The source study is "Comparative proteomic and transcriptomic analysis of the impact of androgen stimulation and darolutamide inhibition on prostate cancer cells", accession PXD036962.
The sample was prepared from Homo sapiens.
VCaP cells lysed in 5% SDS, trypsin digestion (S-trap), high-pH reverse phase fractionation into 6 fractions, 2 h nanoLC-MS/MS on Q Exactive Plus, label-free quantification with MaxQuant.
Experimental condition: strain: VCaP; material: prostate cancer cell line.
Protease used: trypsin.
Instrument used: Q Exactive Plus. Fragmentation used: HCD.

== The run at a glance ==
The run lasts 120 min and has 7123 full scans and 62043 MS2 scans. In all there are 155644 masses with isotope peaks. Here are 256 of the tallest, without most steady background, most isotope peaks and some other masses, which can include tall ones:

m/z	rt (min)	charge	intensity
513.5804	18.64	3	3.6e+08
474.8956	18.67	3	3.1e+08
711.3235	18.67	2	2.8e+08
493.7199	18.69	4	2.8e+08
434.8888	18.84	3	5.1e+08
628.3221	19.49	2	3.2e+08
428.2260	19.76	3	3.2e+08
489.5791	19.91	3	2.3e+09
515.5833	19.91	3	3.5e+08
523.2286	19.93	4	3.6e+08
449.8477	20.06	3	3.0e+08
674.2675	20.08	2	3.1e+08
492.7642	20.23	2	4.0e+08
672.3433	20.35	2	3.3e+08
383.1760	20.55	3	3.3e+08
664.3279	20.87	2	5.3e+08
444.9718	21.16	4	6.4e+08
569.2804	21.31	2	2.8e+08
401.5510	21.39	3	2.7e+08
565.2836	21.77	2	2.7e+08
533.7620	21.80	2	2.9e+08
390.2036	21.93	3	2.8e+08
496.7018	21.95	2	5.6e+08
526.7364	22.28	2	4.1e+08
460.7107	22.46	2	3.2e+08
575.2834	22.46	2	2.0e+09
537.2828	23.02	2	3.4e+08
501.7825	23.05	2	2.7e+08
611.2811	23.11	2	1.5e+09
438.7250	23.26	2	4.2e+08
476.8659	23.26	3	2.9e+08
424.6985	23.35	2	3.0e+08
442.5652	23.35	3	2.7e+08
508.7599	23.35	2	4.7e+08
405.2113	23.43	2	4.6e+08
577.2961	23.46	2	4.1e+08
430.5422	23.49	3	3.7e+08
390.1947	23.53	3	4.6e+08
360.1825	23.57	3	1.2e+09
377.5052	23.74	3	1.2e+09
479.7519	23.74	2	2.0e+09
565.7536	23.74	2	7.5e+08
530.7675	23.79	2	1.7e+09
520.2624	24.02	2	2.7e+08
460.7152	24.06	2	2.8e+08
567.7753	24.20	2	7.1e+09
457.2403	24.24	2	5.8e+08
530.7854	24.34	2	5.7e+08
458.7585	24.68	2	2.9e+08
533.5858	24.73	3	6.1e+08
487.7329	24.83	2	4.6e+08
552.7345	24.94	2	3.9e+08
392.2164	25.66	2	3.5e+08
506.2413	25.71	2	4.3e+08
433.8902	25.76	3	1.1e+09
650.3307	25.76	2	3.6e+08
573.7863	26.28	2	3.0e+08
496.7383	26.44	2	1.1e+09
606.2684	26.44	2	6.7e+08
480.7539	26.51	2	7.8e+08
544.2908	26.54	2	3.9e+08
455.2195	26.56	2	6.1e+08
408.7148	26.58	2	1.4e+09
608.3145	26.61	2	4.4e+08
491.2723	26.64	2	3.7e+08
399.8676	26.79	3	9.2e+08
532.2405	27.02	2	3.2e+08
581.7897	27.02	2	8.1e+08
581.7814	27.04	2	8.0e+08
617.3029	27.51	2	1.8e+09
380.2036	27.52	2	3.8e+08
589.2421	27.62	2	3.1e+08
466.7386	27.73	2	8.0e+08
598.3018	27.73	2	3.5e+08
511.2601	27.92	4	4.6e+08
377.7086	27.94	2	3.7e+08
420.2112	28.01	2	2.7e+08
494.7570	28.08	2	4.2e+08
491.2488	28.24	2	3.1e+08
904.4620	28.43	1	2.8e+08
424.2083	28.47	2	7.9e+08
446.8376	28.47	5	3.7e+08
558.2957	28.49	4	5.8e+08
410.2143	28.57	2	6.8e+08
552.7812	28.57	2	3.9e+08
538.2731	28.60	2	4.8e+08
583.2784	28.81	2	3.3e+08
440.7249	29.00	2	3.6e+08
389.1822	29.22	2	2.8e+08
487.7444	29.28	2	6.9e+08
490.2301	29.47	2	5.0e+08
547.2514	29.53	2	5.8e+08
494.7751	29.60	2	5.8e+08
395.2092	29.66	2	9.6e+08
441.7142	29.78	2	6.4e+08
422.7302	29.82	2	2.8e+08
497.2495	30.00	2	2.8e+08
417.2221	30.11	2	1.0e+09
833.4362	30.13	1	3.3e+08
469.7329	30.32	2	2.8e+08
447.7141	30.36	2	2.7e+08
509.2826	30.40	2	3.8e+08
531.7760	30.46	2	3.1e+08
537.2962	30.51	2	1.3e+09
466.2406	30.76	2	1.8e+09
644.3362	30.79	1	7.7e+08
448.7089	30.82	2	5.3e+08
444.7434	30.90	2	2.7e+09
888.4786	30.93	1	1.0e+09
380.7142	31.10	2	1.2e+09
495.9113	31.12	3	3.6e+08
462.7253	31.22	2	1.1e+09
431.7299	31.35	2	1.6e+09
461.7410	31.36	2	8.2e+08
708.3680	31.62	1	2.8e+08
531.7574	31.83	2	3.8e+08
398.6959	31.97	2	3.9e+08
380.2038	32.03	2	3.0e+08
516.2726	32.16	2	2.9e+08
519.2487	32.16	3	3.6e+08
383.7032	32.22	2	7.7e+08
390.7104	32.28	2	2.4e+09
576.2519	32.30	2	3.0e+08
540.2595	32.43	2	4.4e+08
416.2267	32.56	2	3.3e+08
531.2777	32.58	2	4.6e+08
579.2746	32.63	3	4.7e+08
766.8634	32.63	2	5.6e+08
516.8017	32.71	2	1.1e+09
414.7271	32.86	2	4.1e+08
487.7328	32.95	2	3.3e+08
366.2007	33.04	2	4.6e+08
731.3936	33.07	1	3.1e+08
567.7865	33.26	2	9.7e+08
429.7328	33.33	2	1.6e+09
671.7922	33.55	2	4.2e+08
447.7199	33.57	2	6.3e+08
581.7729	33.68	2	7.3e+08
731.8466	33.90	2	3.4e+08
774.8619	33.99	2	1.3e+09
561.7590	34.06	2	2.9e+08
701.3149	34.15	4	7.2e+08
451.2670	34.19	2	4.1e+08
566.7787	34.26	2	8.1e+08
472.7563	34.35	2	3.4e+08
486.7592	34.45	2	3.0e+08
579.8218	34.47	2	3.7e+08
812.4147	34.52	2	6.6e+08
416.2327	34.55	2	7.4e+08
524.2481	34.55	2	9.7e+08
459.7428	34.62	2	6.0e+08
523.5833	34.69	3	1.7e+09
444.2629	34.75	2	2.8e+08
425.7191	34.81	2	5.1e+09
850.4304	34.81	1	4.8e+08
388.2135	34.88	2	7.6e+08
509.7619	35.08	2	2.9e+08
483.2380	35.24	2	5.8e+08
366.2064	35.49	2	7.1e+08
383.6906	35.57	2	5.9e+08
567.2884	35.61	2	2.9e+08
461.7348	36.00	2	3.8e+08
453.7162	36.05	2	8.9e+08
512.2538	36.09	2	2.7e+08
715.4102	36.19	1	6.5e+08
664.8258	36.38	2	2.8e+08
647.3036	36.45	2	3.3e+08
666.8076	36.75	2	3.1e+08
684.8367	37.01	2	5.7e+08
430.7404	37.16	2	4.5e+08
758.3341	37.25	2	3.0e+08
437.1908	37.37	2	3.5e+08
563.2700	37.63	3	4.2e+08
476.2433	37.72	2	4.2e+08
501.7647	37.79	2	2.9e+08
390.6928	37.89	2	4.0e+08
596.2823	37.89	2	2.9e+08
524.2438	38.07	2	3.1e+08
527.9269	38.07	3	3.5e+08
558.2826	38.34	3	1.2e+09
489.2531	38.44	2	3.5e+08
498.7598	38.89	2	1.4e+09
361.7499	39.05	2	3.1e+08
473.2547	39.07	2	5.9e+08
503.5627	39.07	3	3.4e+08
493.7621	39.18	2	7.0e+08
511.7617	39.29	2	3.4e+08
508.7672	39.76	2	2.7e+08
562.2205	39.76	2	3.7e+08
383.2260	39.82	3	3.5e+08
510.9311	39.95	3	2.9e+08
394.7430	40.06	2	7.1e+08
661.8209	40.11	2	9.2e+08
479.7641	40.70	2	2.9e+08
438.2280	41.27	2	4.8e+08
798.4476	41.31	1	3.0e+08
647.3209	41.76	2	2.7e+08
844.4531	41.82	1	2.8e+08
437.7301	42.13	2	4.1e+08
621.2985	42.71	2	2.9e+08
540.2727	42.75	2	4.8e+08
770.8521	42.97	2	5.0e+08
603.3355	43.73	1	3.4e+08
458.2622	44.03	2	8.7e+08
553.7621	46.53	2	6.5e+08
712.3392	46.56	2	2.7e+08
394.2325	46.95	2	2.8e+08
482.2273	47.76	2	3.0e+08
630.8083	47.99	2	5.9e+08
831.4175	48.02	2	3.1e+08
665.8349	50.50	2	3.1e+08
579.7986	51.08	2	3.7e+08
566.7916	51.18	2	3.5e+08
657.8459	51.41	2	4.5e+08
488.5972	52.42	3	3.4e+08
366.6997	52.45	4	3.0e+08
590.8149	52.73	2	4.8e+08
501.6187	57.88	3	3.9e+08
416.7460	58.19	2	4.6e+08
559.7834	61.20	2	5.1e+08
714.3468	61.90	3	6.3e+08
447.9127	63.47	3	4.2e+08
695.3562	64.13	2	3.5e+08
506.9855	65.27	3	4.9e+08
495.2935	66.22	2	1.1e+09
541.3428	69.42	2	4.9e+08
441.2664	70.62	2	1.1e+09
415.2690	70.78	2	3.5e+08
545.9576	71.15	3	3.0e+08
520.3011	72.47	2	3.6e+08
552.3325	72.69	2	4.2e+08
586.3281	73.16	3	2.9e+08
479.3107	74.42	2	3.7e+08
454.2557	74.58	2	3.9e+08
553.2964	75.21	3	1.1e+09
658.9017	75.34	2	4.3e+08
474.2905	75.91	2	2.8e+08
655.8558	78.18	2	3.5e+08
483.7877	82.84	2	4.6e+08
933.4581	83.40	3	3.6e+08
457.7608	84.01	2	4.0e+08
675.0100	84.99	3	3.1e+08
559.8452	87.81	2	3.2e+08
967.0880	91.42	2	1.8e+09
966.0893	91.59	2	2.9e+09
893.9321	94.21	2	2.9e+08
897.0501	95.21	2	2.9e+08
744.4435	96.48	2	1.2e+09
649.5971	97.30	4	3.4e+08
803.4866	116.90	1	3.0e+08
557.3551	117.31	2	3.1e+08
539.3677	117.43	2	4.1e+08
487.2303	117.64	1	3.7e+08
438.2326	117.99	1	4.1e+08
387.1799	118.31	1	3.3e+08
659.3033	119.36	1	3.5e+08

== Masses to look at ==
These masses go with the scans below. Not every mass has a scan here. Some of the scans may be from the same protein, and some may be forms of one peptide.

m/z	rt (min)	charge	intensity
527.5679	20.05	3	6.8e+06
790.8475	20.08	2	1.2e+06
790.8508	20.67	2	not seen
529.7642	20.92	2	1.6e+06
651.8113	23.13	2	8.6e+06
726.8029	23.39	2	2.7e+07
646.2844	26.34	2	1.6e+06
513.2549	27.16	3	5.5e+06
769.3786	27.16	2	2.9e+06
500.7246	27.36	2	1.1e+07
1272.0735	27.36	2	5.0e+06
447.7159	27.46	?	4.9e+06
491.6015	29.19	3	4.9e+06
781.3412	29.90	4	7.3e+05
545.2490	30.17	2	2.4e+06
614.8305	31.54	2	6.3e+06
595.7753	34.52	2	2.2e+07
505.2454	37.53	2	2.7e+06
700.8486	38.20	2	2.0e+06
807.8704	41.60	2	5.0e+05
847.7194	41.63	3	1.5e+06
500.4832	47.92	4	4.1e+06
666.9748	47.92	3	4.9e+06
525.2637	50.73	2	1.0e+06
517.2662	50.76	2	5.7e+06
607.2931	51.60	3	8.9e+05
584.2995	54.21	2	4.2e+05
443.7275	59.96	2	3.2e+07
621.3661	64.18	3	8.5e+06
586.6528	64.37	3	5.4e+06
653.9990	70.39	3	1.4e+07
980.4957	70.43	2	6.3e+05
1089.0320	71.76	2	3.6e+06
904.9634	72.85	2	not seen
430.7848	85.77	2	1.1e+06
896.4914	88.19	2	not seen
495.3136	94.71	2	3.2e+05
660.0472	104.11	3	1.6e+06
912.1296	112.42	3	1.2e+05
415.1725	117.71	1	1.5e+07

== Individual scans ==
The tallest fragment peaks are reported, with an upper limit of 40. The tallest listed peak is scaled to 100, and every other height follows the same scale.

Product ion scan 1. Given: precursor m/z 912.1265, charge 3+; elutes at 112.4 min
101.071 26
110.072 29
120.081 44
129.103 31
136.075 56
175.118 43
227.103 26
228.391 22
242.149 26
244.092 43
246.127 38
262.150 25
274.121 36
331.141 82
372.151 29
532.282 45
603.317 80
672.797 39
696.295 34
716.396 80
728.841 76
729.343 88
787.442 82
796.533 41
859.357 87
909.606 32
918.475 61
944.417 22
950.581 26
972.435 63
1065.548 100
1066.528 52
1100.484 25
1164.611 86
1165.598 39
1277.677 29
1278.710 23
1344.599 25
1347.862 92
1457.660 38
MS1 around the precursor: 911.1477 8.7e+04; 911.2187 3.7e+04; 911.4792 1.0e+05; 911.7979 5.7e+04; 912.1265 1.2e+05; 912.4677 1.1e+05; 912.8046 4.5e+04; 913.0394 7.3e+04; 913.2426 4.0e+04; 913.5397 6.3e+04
Rank 1: HGGTVDEYLQDQLIVFMALANGVSR via the M+1 peak
P(correct): 70%
Could also be: HGGTVDEYLQDQ(+0.98)LIVFMALANGVSR (20%)
Either deamidation, or the instrument picked a heavier isotope.
Assignments, taking the likeliest candidate: 101.071 is Imm-Q | 110.072 is Imm-H | 120.081 is Imm-F | 136.075 is Imm-Y | 175.118 is y1+ | 242.149 is int LQ | 244.092 is int QD | 262.150 is y2+ | 372.151 is int QDQ | 532.282 is y5+ | 603.317 is y6+ | 696.295 is b7+ | 716.396 is y7+ | 728.841 is b13++ | 729.343 is b13++ iso1 | 787.442 is y8+ | 859.357 is b8+ | 918.475 is y9+ | 972.435 is b9+ | 1065.548 is y10+ | 1100.484 is b10+ | 1164.611 is y11+

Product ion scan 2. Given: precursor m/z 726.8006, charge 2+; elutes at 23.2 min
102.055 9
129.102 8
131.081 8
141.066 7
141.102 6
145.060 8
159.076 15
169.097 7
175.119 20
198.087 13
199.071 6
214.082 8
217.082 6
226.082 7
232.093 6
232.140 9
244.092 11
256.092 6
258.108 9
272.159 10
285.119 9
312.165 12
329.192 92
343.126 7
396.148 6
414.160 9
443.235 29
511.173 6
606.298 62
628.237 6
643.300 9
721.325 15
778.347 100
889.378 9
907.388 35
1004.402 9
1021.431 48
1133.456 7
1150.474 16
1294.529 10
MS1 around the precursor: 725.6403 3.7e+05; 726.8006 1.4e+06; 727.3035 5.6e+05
Rank 1: ASGSENEGDYNPGR
P(correct): 99%
Could also be: none
Assignments: 102.055 is Imm-E | 131.081 is a2+ | 141.066 is b2-H2O+ | 145.060 is int SG | 159.076 is b2+ | 175.119 is y1+ | 198.087 is b3-H2O+ | 199.071 is int SE-H2O | 214.082 is int SGS-H2O | 217.082 is int SE | 226.082 is int EN-H2O | 232.093 is int SGS | 232.140 is y2+ | 244.092 is int EN | 285.119 is b4-H2O+ | 312.165 is y3-NH3+ | 329.192 is y3+ | 414.160 is b5-H2O+ | 443.235 is y4+ | 606.298 is y5+ | 721.325 is y6+ | 778.347 is y7+ | 889.378 is y8-H2O+ | 907.388 is y8+ | 1004.402 is y9-NH3+ | 1021.431 is y9+ | 1133.456 is y10-NH3+ | 1150.474 is y10+ | 1294.529 is y12+

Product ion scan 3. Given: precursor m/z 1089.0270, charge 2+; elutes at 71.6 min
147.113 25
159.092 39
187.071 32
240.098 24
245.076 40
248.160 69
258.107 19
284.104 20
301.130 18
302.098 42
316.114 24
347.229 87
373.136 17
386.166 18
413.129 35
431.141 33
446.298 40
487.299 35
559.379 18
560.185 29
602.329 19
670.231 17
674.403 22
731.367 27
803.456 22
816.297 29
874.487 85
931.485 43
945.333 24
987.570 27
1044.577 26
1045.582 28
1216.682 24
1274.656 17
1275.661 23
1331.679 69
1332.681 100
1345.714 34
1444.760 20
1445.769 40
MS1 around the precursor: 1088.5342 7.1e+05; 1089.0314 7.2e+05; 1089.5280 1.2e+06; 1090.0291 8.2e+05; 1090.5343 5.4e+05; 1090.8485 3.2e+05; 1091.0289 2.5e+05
Rank 1: WNTDN(+0.98)TLGTEITVEDQLAR
P(correct): 55%
Could also be: WNTDNTLGTEITVEDQLAR via the M+1 peak (45%)
Either deamidation, or the instrument picked a heavier isotope.
Assignments, taking the likeliest candidate: 159.092 is Imm-W | 284.104 is b2-NH3+ | 301.130 is b2+ | 373.136 is int EDQ | 487.299 is y4+ | 602.329 is y5+ | 731.367 is y6+ | 931.485 is y8+ | 1044.577 is y9+ | 1045.582 is y9+ iso1 | 1274.656 is y11+ | 1275.661 is y11+ iso1 | 1331.679 is y12+ | 1332.681 is y12+ iso1 | 1444.760 is y13+

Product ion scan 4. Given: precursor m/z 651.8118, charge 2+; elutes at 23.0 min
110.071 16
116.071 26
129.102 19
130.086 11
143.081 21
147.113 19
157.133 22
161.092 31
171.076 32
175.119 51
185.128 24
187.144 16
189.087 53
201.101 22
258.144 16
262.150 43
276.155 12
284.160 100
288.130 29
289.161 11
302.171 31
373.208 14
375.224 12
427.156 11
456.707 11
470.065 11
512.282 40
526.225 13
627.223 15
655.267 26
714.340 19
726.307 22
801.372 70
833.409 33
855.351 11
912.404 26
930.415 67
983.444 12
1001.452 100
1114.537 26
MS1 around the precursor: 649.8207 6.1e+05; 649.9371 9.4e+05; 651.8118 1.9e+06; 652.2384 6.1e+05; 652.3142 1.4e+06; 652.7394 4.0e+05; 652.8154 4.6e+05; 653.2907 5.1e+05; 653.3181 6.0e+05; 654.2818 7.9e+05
Rank 1: STLAESSDHVEK
P(correct): 99%
Could also be: none
Assignments: 110.071 is Imm-H | 129.102 is y1-H2O+ | 130.086 is y1-NH3+ | 147.113 is y1+ | 157.133 is int LA-CO | 161.092 is a2+ | 171.076 is b2-H2O+ | 185.128 is int LA | 189.087 is b2+ | 258.144 is y2-H2O+ | 276.155 is y2+ | 284.160 is b3-H2O+ | 302.171 is b3+ | 373.208 is b4+ | 375.224 is y3+ | 427.156 is int SSDH | 456.707 is y8-H2O++ | 512.282 is y4+ | 714.340 is y6+ | 801.372 is y7+ | 912.404 is y8-H2O+ | 930.415 is y8+ | 983.444 is y9-H2O+ | 1001.452 is y9+ | 1114.537 is y10+

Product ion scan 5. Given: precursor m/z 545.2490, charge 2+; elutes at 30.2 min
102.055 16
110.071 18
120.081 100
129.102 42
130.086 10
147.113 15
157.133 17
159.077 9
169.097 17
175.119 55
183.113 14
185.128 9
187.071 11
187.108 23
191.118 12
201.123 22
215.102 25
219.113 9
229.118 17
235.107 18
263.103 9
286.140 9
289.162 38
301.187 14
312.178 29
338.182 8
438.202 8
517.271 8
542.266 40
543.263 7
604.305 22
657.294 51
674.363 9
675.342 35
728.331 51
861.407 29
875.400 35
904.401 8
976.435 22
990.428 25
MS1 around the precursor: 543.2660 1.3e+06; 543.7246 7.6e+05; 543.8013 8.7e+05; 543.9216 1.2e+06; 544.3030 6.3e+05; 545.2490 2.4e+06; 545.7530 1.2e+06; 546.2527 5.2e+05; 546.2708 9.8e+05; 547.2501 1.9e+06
Rank 1: VDFADTEHR
P(correct): 90%
Could also be: none
Assignments: 102.055 is Imm-E | 110.071 is Imm-H | 120.081 is Imm-F | 159.077 is int AD-CO | 175.119 is y1+ | 187.071 is int AD | 187.108 is a2+ | 191.118 is int FA-CO | 215.102 is b2+ | 219.113 is int FA | 235.107 is int DF-CO | 263.103 is int DF | 312.178 is y2+ | 438.202 is y7++ | 542.266 is y4+ | 657.294 is y5+ | 728.331 is y6+ | 875.400 is y7+ | 990.428 is y8+

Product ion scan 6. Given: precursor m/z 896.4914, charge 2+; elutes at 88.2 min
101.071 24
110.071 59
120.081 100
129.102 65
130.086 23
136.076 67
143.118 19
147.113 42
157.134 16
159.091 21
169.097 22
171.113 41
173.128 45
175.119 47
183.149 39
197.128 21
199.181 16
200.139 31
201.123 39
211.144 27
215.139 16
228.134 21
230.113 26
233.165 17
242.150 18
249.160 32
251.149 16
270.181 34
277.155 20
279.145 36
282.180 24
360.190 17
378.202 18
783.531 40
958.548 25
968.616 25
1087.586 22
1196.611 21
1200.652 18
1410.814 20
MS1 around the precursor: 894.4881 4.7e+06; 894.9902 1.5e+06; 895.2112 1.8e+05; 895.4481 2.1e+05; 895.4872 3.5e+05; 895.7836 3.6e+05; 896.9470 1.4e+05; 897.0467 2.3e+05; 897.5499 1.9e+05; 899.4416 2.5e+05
Rank 1: LYTVDLESGLHYLLR
P(correct): 90%
Could also be: none
Assignments: 110.071 is Imm-H | 136.076 is Imm-Y | 175.119 is y1+ | 249.160 is a2+ | 277.155 is b2+ | 360.190 is b3-H2O+ | 378.202 is b3+ | 958.548 is y8+ | 1087.586 is y9+

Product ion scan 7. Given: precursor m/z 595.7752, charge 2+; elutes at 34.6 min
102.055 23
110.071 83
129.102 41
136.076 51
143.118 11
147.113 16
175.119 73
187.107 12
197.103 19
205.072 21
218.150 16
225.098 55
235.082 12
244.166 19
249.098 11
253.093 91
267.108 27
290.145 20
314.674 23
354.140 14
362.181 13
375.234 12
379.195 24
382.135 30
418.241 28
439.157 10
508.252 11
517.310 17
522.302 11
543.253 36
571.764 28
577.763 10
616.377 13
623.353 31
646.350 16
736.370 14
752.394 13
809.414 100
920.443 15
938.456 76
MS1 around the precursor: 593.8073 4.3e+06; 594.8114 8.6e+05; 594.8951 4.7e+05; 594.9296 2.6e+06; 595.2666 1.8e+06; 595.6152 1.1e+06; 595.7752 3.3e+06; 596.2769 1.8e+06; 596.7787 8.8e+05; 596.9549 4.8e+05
Rank 1: (+27.99)-SHEGETAYIR
P(correct): 85%
Could also be: none
Assignments: 102.055 is Imm-E | 110.071 is Imm-H | 136.076 is Imm-Y | 175.119 is y1+ | 225.098 is a2+ | 235.082 is b2-H2O+ | 249.098 is int HE-H2O | 253.093 is b2+ | 267.108 is int HE | 354.140 is a3+ | 382.135 is b3+ | 439.157 is b4+ | 522.302 is y4+ | 623.353 is y5+ | 752.394 is y6+ | 809.414 is y7+ | 920.443 is y8-H2O+ | 938.456 is y8+

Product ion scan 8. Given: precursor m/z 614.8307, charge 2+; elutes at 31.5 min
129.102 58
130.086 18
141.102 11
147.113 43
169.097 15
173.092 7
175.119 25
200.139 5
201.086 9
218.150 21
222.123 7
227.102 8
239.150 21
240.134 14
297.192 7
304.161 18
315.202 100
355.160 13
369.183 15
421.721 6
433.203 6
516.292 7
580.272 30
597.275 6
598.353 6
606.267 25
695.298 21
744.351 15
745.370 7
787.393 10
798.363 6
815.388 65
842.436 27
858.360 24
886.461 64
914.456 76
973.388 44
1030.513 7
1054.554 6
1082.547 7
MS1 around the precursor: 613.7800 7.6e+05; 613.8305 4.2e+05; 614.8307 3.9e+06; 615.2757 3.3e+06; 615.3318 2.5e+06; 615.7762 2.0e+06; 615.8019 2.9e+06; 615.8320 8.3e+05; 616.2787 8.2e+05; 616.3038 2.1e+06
Rank 1: REEESLAVPAK
P(correct): 99%
Could also be: none
Assignments: 129.102 is y1-H2O+ | 130.086 is y1-NH3+ | 141.102 is int PA-CO | 147.113 is y1+ | 169.097 is int PA | 200.139 is y2-H2O+ | 218.150 is y2+ | 297.192 is y3-H2O+ | 315.202 is y3+ | 744.351 is b6+ | 787.393 is a7+ | 798.363 is b7-NH3+ | 815.388 is b7+ | 886.461 is a8+ | 914.456 is b8+ | 1054.554 is a10+ | 1082.547 is b10+

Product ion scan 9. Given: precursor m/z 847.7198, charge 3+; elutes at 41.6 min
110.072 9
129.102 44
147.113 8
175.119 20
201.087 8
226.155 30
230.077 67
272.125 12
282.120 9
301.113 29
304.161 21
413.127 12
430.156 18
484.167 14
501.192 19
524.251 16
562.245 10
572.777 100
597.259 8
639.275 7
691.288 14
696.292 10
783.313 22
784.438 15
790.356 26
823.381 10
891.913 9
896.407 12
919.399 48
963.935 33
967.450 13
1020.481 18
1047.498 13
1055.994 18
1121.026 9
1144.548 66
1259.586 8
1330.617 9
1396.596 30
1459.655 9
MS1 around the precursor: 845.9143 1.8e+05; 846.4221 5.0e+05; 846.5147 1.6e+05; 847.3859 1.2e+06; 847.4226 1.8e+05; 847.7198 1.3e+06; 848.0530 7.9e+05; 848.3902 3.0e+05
Rank 1: DNAEAISGHSVEADPKEVEEEER via the M+1 peak
P(correct): 99%
Could also be: none
Assignments: 110.072 is Imm-H | 175.119 is y1+ | 201.087 is int AE | 226.155 is int PK | 230.077 is b2+ | 272.125 is int AEA | 282.120 is int SGH | 301.113 is b3+ | 304.161 is y2+ | 413.127 is b4-NH3+ | 430.156 is b4+ | 484.167 is b5-NH3+ | 501.192 is b5+ | 524.251 is y8++ | 562.245 is y4+ | 572.777 is y9++ | 691.288 is y5+ | 790.356 is y6+ | 823.381 is y14++ | 891.913 is y15++ | 919.399 is y7+ | 963.935 is y17++ | 1020.481 is y18++ | 1047.498 is y8+ | 1055.994 is y19++ | 1144.548 is y9+ | 1330.617 is y11+ | 1396.596 is b14+ | 1459.655 is y12+

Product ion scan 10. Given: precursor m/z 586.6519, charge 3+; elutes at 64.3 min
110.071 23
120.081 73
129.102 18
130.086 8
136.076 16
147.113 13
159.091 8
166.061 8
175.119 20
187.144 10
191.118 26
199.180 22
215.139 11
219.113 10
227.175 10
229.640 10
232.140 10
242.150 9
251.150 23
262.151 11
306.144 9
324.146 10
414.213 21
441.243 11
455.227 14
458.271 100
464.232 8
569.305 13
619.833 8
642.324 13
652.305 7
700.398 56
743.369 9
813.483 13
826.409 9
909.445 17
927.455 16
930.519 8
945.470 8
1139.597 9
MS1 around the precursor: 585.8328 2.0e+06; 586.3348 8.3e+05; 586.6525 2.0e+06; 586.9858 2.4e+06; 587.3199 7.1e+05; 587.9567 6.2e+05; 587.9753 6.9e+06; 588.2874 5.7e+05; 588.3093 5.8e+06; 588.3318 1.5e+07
Rank 1: IHYLDTTTLIEPVSR
P(correct): 99%
Could also be: none
Assignments: 110.071 is Imm-H | 136.076 is Imm-Y | 175.119 is y1+ | 187.144 is int TL-CO | 199.180 is int LI-CO | 215.139 is int TL | 227.175 is int LI | 229.640 is y4++ | 251.150 is b2+ | 262.151 is y2+ | 414.213 is b3+ | 441.243 is y4-NH3+ | 458.271 is y4+ | 464.232 is b8-H2O++ | 569.305 is y5-H2O+ | 642.324 is b5+ | 700.398 is y6+ | 743.369 is b6+ | 813.483 is y7+ | 826.409 is b7-H2O+ | 927.455 is b8-H2O+ | 945.470 is b8+

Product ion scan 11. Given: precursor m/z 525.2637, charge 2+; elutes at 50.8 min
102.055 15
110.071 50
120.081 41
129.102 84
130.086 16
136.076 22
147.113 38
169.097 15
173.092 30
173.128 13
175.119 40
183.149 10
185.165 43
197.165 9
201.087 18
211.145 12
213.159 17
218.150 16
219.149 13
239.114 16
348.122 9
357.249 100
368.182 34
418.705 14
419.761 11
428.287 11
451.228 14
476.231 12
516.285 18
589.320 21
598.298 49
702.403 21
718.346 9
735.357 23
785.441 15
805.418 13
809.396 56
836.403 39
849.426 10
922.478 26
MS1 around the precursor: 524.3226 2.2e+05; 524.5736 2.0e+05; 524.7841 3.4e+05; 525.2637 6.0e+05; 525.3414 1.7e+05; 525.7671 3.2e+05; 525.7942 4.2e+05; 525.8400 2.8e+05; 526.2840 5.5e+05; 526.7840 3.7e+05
Rank 1: AEM(+15.99)LLEEAK
P(correct): 99%
Could also be: none
Assignments: 102.055 is Imm-E | 129.102 is y1-H2O+ | 130.086 is y1-NH3+ | 147.113 is y1+ | 173.092 is a2+ | 201.087 is b2+ | 218.150 is y2+ | 348.122 is b3+ | 476.231 is y4+ | 589.320 is y5+ | 702.403 is y6+ | 785.441 is y7-CH4SO+

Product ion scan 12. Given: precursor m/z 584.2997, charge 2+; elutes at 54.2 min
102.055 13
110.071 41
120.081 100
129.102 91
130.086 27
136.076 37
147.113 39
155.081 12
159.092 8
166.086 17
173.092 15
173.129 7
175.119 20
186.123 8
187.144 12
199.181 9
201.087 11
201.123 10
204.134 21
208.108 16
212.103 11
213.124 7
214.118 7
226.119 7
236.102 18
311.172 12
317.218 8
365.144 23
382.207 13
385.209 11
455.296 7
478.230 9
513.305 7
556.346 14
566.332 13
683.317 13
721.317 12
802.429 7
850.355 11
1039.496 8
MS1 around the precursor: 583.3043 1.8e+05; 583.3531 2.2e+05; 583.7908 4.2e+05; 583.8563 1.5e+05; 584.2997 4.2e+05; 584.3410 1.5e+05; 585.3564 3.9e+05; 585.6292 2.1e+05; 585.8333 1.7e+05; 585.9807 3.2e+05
Rank 1: KGWLFASC(+57.02)AK
P(correct): 90%
Could also be: none
Assignments: 120.081 is Imm-F | 129.102 is y1-H2O+ | 130.086 is y1-NH3+ | 147.113 is y1+ | 159.092 is Imm-W | 186.123 is b2+ | 201.123 is y2-NH3+ | 683.317 is y6+ | 1039.496 is y9+

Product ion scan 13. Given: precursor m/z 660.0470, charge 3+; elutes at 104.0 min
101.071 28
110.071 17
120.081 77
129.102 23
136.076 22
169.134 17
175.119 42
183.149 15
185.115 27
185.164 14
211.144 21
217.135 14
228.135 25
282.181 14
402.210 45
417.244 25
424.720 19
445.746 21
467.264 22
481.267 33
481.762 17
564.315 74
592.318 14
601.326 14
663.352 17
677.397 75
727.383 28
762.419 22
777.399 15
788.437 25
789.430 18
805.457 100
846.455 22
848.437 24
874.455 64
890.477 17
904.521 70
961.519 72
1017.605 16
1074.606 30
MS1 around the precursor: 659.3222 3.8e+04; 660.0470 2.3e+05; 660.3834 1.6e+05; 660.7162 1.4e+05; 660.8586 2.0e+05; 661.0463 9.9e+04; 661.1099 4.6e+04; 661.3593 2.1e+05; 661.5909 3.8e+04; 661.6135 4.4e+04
Rank 1: IGGQVHAVQALVQLFLER
P(correct): 99%
Could also be: none
Assignments: 101.071 is Imm-Q | 110.071 is Imm-H | 120.081 is Imm-F | 175.119 is y1+ | 228.135 is b3+ | 417.244 is y3+ | 445.746 is b9++ | 481.267 is b10++ | 564.315 is y4+ | 592.318 is b6+ | 663.352 is b7+ | 677.397 is y5+ | 762.419 is b8+ | 788.437 is y6-NH3+ | 805.457 is y6+ | 890.477 is b9+ | 904.521 is y7+ | 961.519 is b10+ | 1017.605 is y8+ | 1074.606 is b11+

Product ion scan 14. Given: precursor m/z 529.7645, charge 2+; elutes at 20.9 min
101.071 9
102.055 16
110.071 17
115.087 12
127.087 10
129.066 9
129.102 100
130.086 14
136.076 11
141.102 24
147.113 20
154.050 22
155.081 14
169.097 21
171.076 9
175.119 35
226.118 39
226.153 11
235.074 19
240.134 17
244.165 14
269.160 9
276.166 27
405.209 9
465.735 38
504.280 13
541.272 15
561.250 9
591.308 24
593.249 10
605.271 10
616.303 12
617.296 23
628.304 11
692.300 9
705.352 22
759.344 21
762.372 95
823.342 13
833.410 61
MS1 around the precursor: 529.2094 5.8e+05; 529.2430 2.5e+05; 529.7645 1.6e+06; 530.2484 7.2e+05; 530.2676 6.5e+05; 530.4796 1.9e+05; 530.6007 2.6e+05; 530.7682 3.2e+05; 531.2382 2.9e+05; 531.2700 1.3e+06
Rank 1: AGPAGNSVETR
P(correct): 99%
Could also be: none
Assignments: 101.071 is a2+ | 102.055 is Imm-E | 127.087 is int GP-CO | 129.066 is b2+ | 141.102 is int PA-CO | 155.081 is int GP | 169.097 is int PA | 175.119 is y1+ | 226.118 is b3+ | 276.166 is y2+ | 405.209 is y3+ | 465.735 is y9++ | 504.280 is y4+ | 591.308 is y5+ | 705.352 is y6+ | 762.372 is y7+ | 833.410 is y8+

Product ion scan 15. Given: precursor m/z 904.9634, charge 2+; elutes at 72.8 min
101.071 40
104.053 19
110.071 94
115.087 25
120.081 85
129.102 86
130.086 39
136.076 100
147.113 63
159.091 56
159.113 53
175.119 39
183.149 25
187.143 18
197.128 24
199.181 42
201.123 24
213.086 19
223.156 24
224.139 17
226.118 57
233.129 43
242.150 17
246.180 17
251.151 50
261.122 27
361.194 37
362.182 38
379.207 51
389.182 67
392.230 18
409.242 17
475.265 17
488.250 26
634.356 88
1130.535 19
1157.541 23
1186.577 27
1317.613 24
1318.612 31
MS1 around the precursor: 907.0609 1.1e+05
Rank 1: QIHLMNSFGFPQYVK
P(correct): 99%
Could also be: none
Assignments: 101.071 is a1+ | 104.053 is Imm-M | 110.071 is Imm-H | 120.081 is Imm-F | 129.102 is y1-H2O+ | 130.086 is y1-NH3+ | 136.076 is Imm-Y | 147.113 is y1+ | 223.156 is int IH-CO | 224.139 is b2-H2O+ | 226.118 is int PQ | 242.150 is b2+ | 246.180 is y2+ | 251.151 is int IH | 361.194 is b3-H2O+ | 362.182 is b3-NH3+ | 379.207 is b3+ | 389.182 is int PQY | 409.242 is y3+ | 475.265 is b4-NH3+ | 488.250 is int PQYV | 634.356 is y5+ | 1157.541 is b10-H2O+ | 1186.577 is y10+ | 1317.613 is y11+ | 1318.612 is y11+ iso1

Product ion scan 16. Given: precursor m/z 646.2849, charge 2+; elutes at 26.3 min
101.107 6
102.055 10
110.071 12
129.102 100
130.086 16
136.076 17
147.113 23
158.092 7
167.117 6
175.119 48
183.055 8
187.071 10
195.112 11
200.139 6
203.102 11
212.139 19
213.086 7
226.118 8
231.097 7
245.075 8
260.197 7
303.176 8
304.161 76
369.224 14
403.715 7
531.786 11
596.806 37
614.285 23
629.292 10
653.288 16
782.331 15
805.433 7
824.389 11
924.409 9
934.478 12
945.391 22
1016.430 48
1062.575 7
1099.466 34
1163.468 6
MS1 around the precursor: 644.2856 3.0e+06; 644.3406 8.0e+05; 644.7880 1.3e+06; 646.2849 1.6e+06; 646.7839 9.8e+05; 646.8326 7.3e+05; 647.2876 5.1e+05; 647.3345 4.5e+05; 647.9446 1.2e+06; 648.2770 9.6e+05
Rank 1: KM(+15.99)AYEYADER
P(correct): 99%
Could also be: none
Assignments: 101.107 is a1+ | 102.055 is Imm-E | 136.076 is Imm-Y | 158.092 is y1-NH3+ | 175.119 is y1+ | 212.139 is b2-CH4SO+ | 304.161 is y2+ | 614.285 is parent-CH4SO++ | 653.288 is y5+ | 782.331 is y6+ | 924.409 is b8-CH4SO+ | 945.391 is y7+ | 1016.430 is y8+ | 1099.466 is y9-CH4SO+ | 1163.468 is y9+

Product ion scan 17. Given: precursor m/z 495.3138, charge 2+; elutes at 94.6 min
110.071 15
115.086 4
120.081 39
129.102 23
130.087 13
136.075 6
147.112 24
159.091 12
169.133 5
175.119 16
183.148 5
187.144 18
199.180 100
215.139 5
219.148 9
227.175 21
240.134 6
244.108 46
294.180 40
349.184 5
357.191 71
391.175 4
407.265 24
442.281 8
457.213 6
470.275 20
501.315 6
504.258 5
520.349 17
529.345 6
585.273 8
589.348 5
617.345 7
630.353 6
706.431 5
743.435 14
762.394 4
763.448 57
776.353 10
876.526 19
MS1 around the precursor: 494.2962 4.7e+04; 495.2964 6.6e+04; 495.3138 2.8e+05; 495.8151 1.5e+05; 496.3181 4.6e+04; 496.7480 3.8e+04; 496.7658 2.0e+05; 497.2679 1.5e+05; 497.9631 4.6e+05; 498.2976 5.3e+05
Rank 1: LLGWLLFK
P(correct): 99%
Could also be: none
Assignments: 120.081 is Imm-F | 129.102 is y1-H2O+ | 130.087 is y1-NH3+ | 147.112 is y1+ | 159.091 is Imm-W | 199.180 is a2+ | 227.175 is b2+ | 244.108 is int GW | 294.180 is y2+ | 357.191 is int LGW | 407.265 is y3+ | 442.281 is a4+ | 470.275 is b4+ | 520.349 is y4+ | 706.431 is y5+ | 763.448 is y6+ | 876.526 is y7+

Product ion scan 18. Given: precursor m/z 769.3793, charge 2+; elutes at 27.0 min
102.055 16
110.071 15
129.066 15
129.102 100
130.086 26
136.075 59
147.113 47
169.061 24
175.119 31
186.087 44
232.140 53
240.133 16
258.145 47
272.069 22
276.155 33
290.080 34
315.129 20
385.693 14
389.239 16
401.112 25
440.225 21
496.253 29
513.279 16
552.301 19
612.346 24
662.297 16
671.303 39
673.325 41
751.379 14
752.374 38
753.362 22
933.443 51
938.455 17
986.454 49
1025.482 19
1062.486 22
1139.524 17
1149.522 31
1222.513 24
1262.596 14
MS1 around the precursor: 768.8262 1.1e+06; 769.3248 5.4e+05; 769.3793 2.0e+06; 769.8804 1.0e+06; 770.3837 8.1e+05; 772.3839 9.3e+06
Rank 1: KAAQNSGEAEYIEK
P(correct): 99%
Could also be: none
Assignments: 102.055 is Imm-E | 129.102 is y1-H2O+ | 130.086 is y1-NH3+ | 136.075 is Imm-Y | 147.113 is y1+ | 258.145 is y2-H2O+ | 276.155 is y2+ | 389.239 is y3+ | 496.253 is b5-NH3+ | 513.279 is b5+ | 552.301 is y4+ | 752.374 is y6+ | 938.455 is y8+ | 986.454 is b10+ | 1025.482 is y9+ | 1139.524 is y10+ | 1149.522 is b11+ | 1262.596 is b12+
Probable second peptide in the scan: GQEC(+57.02)EYPPTQDGR [z=2] - 175.119 is y1+ | 186.087 is b2+ | 232.140 is y2+ | 315.129 is b3+ | 673.325 is y6+ | 933.443 is y8+ | 1062.486 is y9+ | 1222.513 is y10+

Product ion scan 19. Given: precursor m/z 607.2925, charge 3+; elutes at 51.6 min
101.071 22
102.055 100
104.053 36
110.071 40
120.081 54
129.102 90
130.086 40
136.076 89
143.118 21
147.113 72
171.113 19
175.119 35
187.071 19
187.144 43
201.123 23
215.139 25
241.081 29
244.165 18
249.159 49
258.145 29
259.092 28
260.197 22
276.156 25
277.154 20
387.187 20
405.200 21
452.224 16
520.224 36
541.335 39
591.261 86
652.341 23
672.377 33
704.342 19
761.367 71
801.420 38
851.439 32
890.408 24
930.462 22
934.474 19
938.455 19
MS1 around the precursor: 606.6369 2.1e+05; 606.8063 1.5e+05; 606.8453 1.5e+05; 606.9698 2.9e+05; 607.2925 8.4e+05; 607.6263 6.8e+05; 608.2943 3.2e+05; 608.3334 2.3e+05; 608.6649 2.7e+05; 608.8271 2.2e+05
Rank 1: KLEVAMEEEGLADEEK
P(correct): 99%
Could also be: none
Assignments: 102.055 is Imm-E | 104.053 is Imm-M | 129.102 is y1-H2O+ | 130.086 is y1-NH3+ | 143.118 is int VA-CO | 147.113 is y1+ | 171.113 is int VA | 187.071 is int EG | 241.081 is int EE-H2O | 258.145 is y2-H2O+ | 259.092 is int EE | 276.156 is y2+ | 387.187 is y3-H2O+ | 405.200 is y3+ | 520.224 is y4+ | 541.335 is b5+ | 591.261 is y5+ | 672.377 is b6+ | 704.342 is y6+ | 761.367 is y7+ | 801.420 is b7+ | 890.408 is y8+ | 930.462 is b8+

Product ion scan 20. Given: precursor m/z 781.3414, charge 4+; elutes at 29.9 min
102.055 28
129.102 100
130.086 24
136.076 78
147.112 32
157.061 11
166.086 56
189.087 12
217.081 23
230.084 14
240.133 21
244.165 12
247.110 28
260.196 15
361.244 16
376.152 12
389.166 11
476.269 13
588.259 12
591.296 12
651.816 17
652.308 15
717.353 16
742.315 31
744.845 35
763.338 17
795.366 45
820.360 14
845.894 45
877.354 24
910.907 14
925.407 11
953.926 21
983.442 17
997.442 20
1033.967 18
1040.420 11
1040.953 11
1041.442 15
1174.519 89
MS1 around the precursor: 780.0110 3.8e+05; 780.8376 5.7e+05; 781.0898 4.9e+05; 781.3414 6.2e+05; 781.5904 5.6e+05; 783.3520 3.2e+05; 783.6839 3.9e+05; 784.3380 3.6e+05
Rank 1: VM(+15.99)EEKDEYSSSETTGEKPEQNDDDTIK via the M+2 peak
P(correct): 99%
Could also be: none
Assignments: 102.055 is Imm-E | 129.102 is y1-H2O+ | 130.086 is y1-NH3+ | 136.076 is Imm-Y | 147.112 is y1+ | 189.087 is int SE-CO | 217.081 is int SE | 247.110 is b2+ | 260.196 is y2+ | 361.244 is y3+ | 376.152 is b3+ | 389.166 is int ETTG | 476.269 is y4+ | 591.296 is y5+ | 651.816 is y11++ | 744.845 is y13++ | 795.366 is y14++ | 820.360 is y7+ | 845.894 is y15++ | 877.354 is b7+ | 953.926 is y17++ | 997.442 is y18++ | 1040.420 is b8+ | 1040.953 is y19++ | 1174.519 is y10+

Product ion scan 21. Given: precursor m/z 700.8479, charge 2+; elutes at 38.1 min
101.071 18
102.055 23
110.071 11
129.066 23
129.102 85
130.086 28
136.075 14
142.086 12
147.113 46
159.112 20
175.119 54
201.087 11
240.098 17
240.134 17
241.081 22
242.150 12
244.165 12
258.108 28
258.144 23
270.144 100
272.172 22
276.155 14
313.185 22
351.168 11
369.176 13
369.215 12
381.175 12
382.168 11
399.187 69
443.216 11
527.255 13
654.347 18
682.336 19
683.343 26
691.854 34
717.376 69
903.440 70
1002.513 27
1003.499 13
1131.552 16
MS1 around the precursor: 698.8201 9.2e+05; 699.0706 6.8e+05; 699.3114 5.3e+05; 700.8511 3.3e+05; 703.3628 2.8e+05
Rank 1: (+27.99)-IQEVGEPSKEEK
P(correct): 85%
Could also be: none
Assignments: 101.071 is Imm-Q | 102.055 is Imm-E | 129.102 is y1-H2O+ | 130.086 is y1-NH3+ | 142.086 is b1+ | 147.113 is y1+ | 240.098 is int QE-H2O | 242.150 is a2+ | 258.108 is int QE | 258.144 is y2-H2O+ | 270.144 is b2+ | 276.155 is y2+ | 313.185 is int PSK | 381.175 is b3-H2O+ | 399.187 is b3+ | 443.216 is y8-H2O++ | 717.376 is y6+ | 903.440 is y8+ | 1002.513 is y9+ | 1131.552 is y10+

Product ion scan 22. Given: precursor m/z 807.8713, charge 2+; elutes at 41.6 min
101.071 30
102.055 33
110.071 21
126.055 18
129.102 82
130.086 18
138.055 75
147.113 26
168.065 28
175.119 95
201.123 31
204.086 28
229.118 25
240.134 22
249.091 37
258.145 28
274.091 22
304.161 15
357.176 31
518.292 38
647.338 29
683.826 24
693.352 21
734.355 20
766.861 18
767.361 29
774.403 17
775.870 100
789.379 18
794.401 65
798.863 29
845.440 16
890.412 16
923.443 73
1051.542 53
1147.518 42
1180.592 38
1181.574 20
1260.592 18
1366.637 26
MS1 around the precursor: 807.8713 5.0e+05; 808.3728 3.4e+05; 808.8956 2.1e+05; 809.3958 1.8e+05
Rank 1: M(+15.99)TGEEKEFETIER
P(correct): 99%
Could also be: none
Assignments: 102.055 is Imm-E | 175.119 is y1+ | 249.091 is b2+ | 304.161 is y2+ | 518.292 is y4+ | 647.338 is y5+ | 683.826 is y11++ | 734.355 is y12++ | 775.870 is parent-CH4SO++ | 794.401 is y6+ | 798.863 is parent-H2O++ | 923.443 is y7+ | 1051.542 is y8+ | 1180.592 is y9+ | 1366.637 is y11+

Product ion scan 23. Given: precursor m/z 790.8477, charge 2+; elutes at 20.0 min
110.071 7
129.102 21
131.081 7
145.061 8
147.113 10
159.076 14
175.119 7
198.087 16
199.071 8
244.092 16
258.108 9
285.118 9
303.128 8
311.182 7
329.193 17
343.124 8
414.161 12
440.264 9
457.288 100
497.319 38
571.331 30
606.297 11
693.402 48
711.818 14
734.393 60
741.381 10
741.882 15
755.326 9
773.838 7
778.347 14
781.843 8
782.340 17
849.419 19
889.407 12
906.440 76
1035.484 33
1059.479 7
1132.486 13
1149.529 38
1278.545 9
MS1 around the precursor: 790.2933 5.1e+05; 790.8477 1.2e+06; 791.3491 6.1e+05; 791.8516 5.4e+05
Relative to scan 2, this peptide measures about 128.09 Da heavier. Recurring here: scan 2's b2+. Moved by the same mass: that scan's y3+ to 457.288 (y4+ here), y4+ to 571.331 (y5+ here), y5+ to 734.393 (y6+ here), y6+ to 849.419 (y7+ here), y7+ to 906.440 (y8+ here).
Rank 1: ASGSENEGDYNPGRK
P(correct): 99%
Could also be: none
Assignments: 129.102 is y1-H2O+ | 131.081 is a2+ | 145.061 is int SG | 147.113 is y1+ | 159.076 is b2+ | 198.087 is b3-H2O+ | 244.092 is int EN | 285.118 is b4-H2O+ | 303.128 is b4+ | 311.182 is int PGR | 414.161 is b5-H2O+ | 440.264 is y4-NH3+ | 457.288 is y4+ | 571.331 is y5+ | 711.818 is y13++ | 734.393 is y6+ | 755.326 is y14++ | 781.843 is parent-H2O++ | 782.340 is parent-NH3++ | 849.419 is y7+ | 889.407 is y8-NH3+ | 906.440 is y8+ | 1035.484 is y9+ | 1149.529 is y10+

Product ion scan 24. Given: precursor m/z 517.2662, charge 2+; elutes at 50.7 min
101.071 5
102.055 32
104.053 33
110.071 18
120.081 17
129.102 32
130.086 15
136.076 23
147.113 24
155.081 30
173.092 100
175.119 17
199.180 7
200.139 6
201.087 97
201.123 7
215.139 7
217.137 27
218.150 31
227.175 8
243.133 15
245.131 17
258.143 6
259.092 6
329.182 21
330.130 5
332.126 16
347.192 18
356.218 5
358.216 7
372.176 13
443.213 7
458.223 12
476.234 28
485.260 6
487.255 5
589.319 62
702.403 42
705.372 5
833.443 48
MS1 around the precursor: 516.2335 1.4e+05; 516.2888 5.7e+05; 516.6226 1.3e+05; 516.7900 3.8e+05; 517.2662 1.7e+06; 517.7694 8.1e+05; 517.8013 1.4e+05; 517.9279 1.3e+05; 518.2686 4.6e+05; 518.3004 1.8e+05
Compared with scan 11, this peptide measures about 15.99 Da lighter. Shared peaks include scan 11's b2+, y1+, y2+, y4+, y5+ and y6+. Shifted by that mass: that scan's b3+ to 332.126.
Rank 1: AEMLLEEAK
P(correct): 99%
Could also be: none
Assignments: 102.055 is Imm-E | 104.053 is Imm-M | 129.102 is y1-H2O+ | 130.086 is y1-NH3+ | 147.113 is y1+ | 173.092 is a2+ | 199.180 is int LL-CO | 200.139 is y2-H2O+ | 201.087 is b2+ | 201.123 is y2-NH3+ | 215.139 is int LE-CO | 217.137 is int ML-CO | 218.150 is y2+ | 227.175 is int LL | 243.133 is int LE | 245.131 is int ML | 259.092 is int EE | 329.182 is y3-H2O+ | 330.130 is int EEA | 332.126 is b3+ | 347.192 is y3+ | 356.218 is int LLE | 358.216 is int MLL | 372.176 is int LEE | 443.213 is int LEEA | 458.223 is y4-H2O+ | 476.234 is y4+ | 485.260 is int LLEE | 487.255 is int EMLL | 589.319 is y5+ | 702.403 is y6+ | 833.443 is y7+

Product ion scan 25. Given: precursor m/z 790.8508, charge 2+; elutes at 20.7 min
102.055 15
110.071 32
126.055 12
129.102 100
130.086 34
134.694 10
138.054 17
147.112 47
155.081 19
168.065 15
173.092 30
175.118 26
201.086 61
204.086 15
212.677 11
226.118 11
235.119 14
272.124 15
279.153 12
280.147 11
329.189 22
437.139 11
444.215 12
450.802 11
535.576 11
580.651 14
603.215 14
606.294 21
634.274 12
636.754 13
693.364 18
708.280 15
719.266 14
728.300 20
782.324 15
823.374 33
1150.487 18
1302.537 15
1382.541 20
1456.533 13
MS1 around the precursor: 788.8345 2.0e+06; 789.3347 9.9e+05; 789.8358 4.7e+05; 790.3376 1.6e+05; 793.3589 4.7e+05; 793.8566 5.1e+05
Relative to scan 2, this peptide measures about 128.10 Da heavier. The peaks in common include scan 2's y1+, y3+, y5+ and y10+.
Rank 1: KASGSENEGDYNPGR
P(correct): 90%
Could also be: none
Assignments: 102.055 is Imm-E | 175.118 is y1+ | 329.189 is y3+ | 606.294 is y5+ | 782.324 is parent-NH3++ | 1150.487 is y10+

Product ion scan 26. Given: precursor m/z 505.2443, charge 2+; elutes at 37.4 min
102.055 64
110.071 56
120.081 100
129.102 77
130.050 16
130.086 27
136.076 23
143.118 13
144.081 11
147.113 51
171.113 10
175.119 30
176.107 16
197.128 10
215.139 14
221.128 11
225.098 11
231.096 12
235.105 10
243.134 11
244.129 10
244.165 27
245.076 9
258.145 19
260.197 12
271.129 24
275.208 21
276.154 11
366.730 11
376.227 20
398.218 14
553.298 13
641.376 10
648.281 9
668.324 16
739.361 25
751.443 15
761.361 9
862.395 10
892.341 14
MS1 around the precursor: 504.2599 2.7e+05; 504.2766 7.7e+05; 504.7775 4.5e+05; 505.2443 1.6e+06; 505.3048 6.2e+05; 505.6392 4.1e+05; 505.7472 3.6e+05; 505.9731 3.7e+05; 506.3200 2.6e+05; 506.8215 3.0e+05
Rank 1: (+27.99)-LEADYDKK
P(correct): 90%
Could also be: none
Assignments: 102.055 is Imm-E | 129.102 is y1-H2O+ | 130.086 is y1-NH3+ | 136.076 is Imm-Y | 147.113 is y1+ | 243.134 is a2+ | 271.129 is b2+ | 275.208 is y2+ | 553.298 is y4+ | 668.324 is y5+ | 739.361 is y6+

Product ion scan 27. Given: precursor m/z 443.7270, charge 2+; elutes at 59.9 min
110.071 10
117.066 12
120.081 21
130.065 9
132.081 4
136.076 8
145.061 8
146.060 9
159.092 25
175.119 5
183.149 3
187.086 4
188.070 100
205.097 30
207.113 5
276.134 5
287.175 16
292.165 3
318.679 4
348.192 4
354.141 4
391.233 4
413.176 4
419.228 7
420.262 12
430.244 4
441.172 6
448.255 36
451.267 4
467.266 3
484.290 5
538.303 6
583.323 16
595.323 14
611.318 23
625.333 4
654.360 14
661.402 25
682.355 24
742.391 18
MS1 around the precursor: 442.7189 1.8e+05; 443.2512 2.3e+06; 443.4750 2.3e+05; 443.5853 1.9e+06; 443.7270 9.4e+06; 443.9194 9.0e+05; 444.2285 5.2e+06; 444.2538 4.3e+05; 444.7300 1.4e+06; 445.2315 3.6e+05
Rank 1: FGSGYSLR
P(correct): 75%
Could also be: none
Assignments: 120.081 is Imm-F | 136.076 is Imm-Y | 175.119 is y1+ | 187.086 is b2-H2O+ | 205.097 is b2+ | 538.303 is y4+ | 595.323 is y5+ | 682.355 is y6+

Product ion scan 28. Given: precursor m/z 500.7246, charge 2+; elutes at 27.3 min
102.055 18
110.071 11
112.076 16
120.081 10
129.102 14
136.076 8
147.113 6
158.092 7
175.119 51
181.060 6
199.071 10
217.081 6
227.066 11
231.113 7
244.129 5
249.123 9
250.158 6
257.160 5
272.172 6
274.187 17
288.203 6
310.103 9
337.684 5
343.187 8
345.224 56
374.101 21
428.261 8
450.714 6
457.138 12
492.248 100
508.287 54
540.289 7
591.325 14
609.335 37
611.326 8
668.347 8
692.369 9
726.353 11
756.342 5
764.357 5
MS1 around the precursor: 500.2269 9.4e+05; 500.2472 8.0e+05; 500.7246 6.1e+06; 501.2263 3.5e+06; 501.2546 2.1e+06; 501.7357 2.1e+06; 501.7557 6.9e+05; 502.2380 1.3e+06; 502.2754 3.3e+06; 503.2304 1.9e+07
Rank 1: EDM(+15.99)TYAVR
P(correct): 99%
Could also be: none
Assignments: 102.055 is a1+ | 136.076 is Imm-Y | 158.092 is y1-NH3+ | 175.119 is y1+ | 217.081 is a2+ | 227.066 is b2-H2O+ | 257.160 is y2-NH3+ | 274.187 is y2+ | 345.224 is y3+ | 374.101 is b3-H2O+ | 508.287 is y4+ | 591.325 is y5-H2O+ | 609.335 is y5+ | 692.369 is y6-CH4SO+

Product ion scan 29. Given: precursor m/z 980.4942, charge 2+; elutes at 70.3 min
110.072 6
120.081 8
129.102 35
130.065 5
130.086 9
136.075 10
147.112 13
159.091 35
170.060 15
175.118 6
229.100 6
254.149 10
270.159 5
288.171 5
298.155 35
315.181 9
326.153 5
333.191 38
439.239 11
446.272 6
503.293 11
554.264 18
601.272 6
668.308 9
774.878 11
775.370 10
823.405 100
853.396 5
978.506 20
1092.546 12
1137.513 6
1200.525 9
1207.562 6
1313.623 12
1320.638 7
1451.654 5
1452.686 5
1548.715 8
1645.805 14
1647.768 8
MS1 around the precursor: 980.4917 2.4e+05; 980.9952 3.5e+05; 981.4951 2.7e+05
Rank 1: WKPPMIDNPSYQGIWK
P(correct): 99%
Could also be: none
Assignments: 129.102 is y1-H2O+ | 130.086 is y1-NH3+ | 136.075 is Imm-Y | 147.112 is y1+ | 159.091 is Imm-W | 229.100 is int PM | 298.155 is b2-NH3+ | 315.181 is b2+ | 326.153 is int PPM | 333.191 is y2+ | 439.239 is int PPMI | 446.272 is y3+ | 503.293 is y4+ | 554.264 is int PPMID | 668.308 is int PPMIDN | 774.878 is y13++ | 823.405 is y14++ | 978.506 is y8+ | 1092.546 is y9+ | 1207.562 is y10+ | 1320.638 is y11+ | 1645.805 is y14+

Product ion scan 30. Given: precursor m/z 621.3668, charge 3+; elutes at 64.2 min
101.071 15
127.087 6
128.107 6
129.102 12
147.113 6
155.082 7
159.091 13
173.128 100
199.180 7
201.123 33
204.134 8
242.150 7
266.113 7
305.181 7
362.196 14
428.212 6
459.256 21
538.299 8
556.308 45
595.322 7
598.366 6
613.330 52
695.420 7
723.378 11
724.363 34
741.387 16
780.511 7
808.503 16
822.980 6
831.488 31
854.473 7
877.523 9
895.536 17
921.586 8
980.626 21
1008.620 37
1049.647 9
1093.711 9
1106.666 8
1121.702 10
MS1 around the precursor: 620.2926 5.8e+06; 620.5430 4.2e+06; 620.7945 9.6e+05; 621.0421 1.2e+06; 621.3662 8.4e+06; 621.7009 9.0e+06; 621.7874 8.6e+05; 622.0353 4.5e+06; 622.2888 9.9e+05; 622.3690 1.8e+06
Rank 1: TVLQRPLSLIQGPPGTGK
P(correct): 99%
Could also be: none
Assignments: 101.071 is Imm-Q | 127.087 is int GP-CO | 129.102 is y1-H2O+ | 147.113 is y1+ | 155.082 is int GP | 173.128 is a2+ | 201.123 is b2+ | 204.134 is y2+ | 242.150 is int LQ | 305.181 is y3+ | 362.196 is y8-H2O++ | 459.256 is y5+ | 538.299 is y6-H2O+ | 556.308 is y6+ | 595.322 is y7-H2O+ | 598.366 is b5+ | 613.330 is y7+ | 695.420 is b6+ | 723.378 is y8-H2O+ | 724.363 is y8-NH3+ | 741.387 is y8+ | 780.511 is a7+ | 808.503 is b7+ | 822.980 is y16-NH3++ | 831.488 is y16++ | 854.473 is y9+ | 877.523 is b8-H2O+ | 895.536 is b8+ | 980.626 is a9+ | 1008.620 is b9+ | 1093.711 is a10+ | 1121.702 is b10+

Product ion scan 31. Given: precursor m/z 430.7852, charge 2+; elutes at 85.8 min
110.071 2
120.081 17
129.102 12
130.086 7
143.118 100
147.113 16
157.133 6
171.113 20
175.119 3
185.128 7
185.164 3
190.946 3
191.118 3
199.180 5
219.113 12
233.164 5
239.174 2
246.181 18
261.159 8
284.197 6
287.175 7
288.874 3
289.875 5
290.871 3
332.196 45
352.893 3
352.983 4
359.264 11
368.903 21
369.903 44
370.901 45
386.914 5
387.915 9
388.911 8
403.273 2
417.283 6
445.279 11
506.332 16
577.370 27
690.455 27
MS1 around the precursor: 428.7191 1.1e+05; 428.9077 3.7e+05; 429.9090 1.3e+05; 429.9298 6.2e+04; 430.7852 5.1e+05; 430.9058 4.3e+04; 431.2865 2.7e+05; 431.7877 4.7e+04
Rank 1: GLLAFLVK
P(correct): 99%
Could also be: none
Assignments: 120.081 is Imm-F | 129.102 is y1-H2O+ | 130.086 is y1-NH3+ | 143.118 is a2+ | 147.113 is y1+ | 157.133 is int LA-CO | 171.113 is b2+ | 185.128 is int LA | 191.118 is int AF-CO | 219.113 is int AF | 233.164 is int FL-CO | 246.181 is y2+ | 261.159 is int FL | 284.197 is b3+ | 332.196 is int LAF | 359.264 is y3+ | 445.279 is int LLAF | 506.332 is y4+ | 577.370 is y5+ | 690.455 is y6+

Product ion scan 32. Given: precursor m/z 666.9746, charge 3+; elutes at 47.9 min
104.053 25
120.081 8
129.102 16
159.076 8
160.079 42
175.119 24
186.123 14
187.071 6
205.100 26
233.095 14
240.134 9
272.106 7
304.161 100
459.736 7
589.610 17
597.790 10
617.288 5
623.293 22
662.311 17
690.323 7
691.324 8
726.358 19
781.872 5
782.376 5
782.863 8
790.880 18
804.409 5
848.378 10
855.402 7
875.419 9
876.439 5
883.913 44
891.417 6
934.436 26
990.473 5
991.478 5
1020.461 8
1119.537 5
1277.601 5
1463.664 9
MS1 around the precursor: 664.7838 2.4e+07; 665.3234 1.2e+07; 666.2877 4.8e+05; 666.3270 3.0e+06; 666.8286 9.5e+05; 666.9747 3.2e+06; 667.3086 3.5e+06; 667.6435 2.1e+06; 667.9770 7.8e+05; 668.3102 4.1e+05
Rank 1: MTGEEKEFETIERDER
P(correct): 99%
Could also be: none
Assignments: 104.053 is Imm-M | 120.081 is Imm-F | 159.076 is int TG | 175.119 is y1+ | 187.071 is int GE | 205.100 is a2+ | 233.095 is b2+ | 272.106 is b3-H2O+ | 304.161 is y2+ | 459.736 is y7++ | 589.610 is y14+++ | 597.790 is y9++ | 623.293 is y15+++ | 662.311 is y10++ | 726.358 is y11++ | 848.378 is b14++ | 855.402 is y13++ | 883.913 is y14++ | 934.436 is y15++

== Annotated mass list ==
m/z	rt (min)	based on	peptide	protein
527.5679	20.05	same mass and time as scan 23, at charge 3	ASGSENEGDYNPGRK	TOP2B
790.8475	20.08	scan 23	ASGSENEGDYNPGRK	TOP2B
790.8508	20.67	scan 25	KASGSENEGDYNPGR	TOP2B
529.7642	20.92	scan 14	AGPAGNSVETR	APEH
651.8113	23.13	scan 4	STLAESSDHVEK	BRAT1
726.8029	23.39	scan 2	ASGSENEGDYNPGR	TOP2B
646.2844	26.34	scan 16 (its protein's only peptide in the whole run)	KM(+15.99)AYEYADER	MRPS14 (rests on one peptide)
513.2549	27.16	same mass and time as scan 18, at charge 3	KAAQNSGEAEYIEK	LAMB1
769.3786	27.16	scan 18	KAAQNSGEAEYIEK	LAMB1
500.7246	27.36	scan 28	EDM(+15.99)TYAVR	SRSF1
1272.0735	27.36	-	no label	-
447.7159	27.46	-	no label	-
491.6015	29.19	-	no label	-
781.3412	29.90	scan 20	VM(+15.99)EEKDEYSSSETTGEKPEQNDDDTIK via the M+2 peak	BOD1L1
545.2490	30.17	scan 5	VDFADTEHR	RBM15
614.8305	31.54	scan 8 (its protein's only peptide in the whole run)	REEESLAVPAK	C19orf47 (rests on one peptide)
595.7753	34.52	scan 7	(+27.99)-SHEGETAYIR	SRSF1
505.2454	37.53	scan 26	(+27.99)-LEADYDKK	UPF1
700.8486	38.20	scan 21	(+27.99)-IQEVGEPSKEEK	SEC62
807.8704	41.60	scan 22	M(+15.99)TGEEKEFETIER	CPSF1
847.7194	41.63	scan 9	DNAEAISGHSVEADPKEVEEEER via the M+1 peak	BOD1L1
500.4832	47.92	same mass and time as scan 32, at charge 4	MTGEEKEFETIERDER	CPSF1
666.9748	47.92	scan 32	MTGEEKEFETIERDER	CPSF1
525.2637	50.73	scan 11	AEM(+15.99)LLEEAK	LAMB1
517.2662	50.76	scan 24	AEMLLEEAK	LAMB1
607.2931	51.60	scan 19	KLEVAMEEEGLADEEK	STK38L
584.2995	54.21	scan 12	KGWLFASC(+57.02)AK	TBL3
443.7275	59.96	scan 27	FGSGYSLR (uncertain)	-
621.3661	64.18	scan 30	TVLQRPLSLIQGPPGTGK	UPF1
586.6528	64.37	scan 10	IHYLDTTTLIEPVSR	CRK
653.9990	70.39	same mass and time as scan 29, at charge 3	WKPPMIDNPSYQGIWK	CANX
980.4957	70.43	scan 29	WKPPMIDNPSYQGIWK	CANX
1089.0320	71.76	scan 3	WNTDN(+0.98)TLGTEITVEDQLAR (uncertain)	VDAC1
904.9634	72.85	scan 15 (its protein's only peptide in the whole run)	QIHLMNSFGFPQYVK	ORC4 (rests on one peptide)
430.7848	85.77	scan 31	GLLAFLVK	FAAH
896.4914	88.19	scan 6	LYTVDLESGLHYLLR	QSOX2
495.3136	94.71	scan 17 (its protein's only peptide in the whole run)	LLGWLLFK	DHRSX (rests on one peptide)
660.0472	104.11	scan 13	IGGQVHAVQALVQLFLER	WAPL
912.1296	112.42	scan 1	HGGTVDEYLQDQLIVFMALANGVSR via the M+1 peak (uncertain)	RTCA
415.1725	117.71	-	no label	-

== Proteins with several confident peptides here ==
- Scans 2, 23 and 25: 3 peptides of DNA topoisomerase 2-beta (TOP2B, Q02880). These scans cover residues 1548-1563 of its 1626 residues.
- Scans 7 and 28: 2 peptides of Serine/arginine-rich splicing factor 1 (SRSF1, Q07955). These scans cover residues 166-173 and 182-191 of its 248 residues.
- Scans 9 and 20: 2 peptides of Biorientation of chromosomes in cell division protein 1-like 1 (BOD1L1, Q8NFC6). These scans cover residues 2744-2766 and 2835-2861 of its 3051 residues.
- Scans 11, 18 and 24: 2 peptides of Laminin subunit beta-1 (LAMB1, P07942). These scans cover residues 1571-1579 and 1661-1674 of its 1786 residues.
- Scans 22 and 32: 2 peptides of Cleavage and polyadenylation specificity factor subunit 1 (CPSF1, Q10570). These scans cover residues 1050-1065 of its 1443 residues.
- Scans 26 and 30: 2 peptides of Regulator of nonsense transcripts 1 (UPF1, Q92900). These scans cover residues 312-319 and 492-509 of its 1129 residues.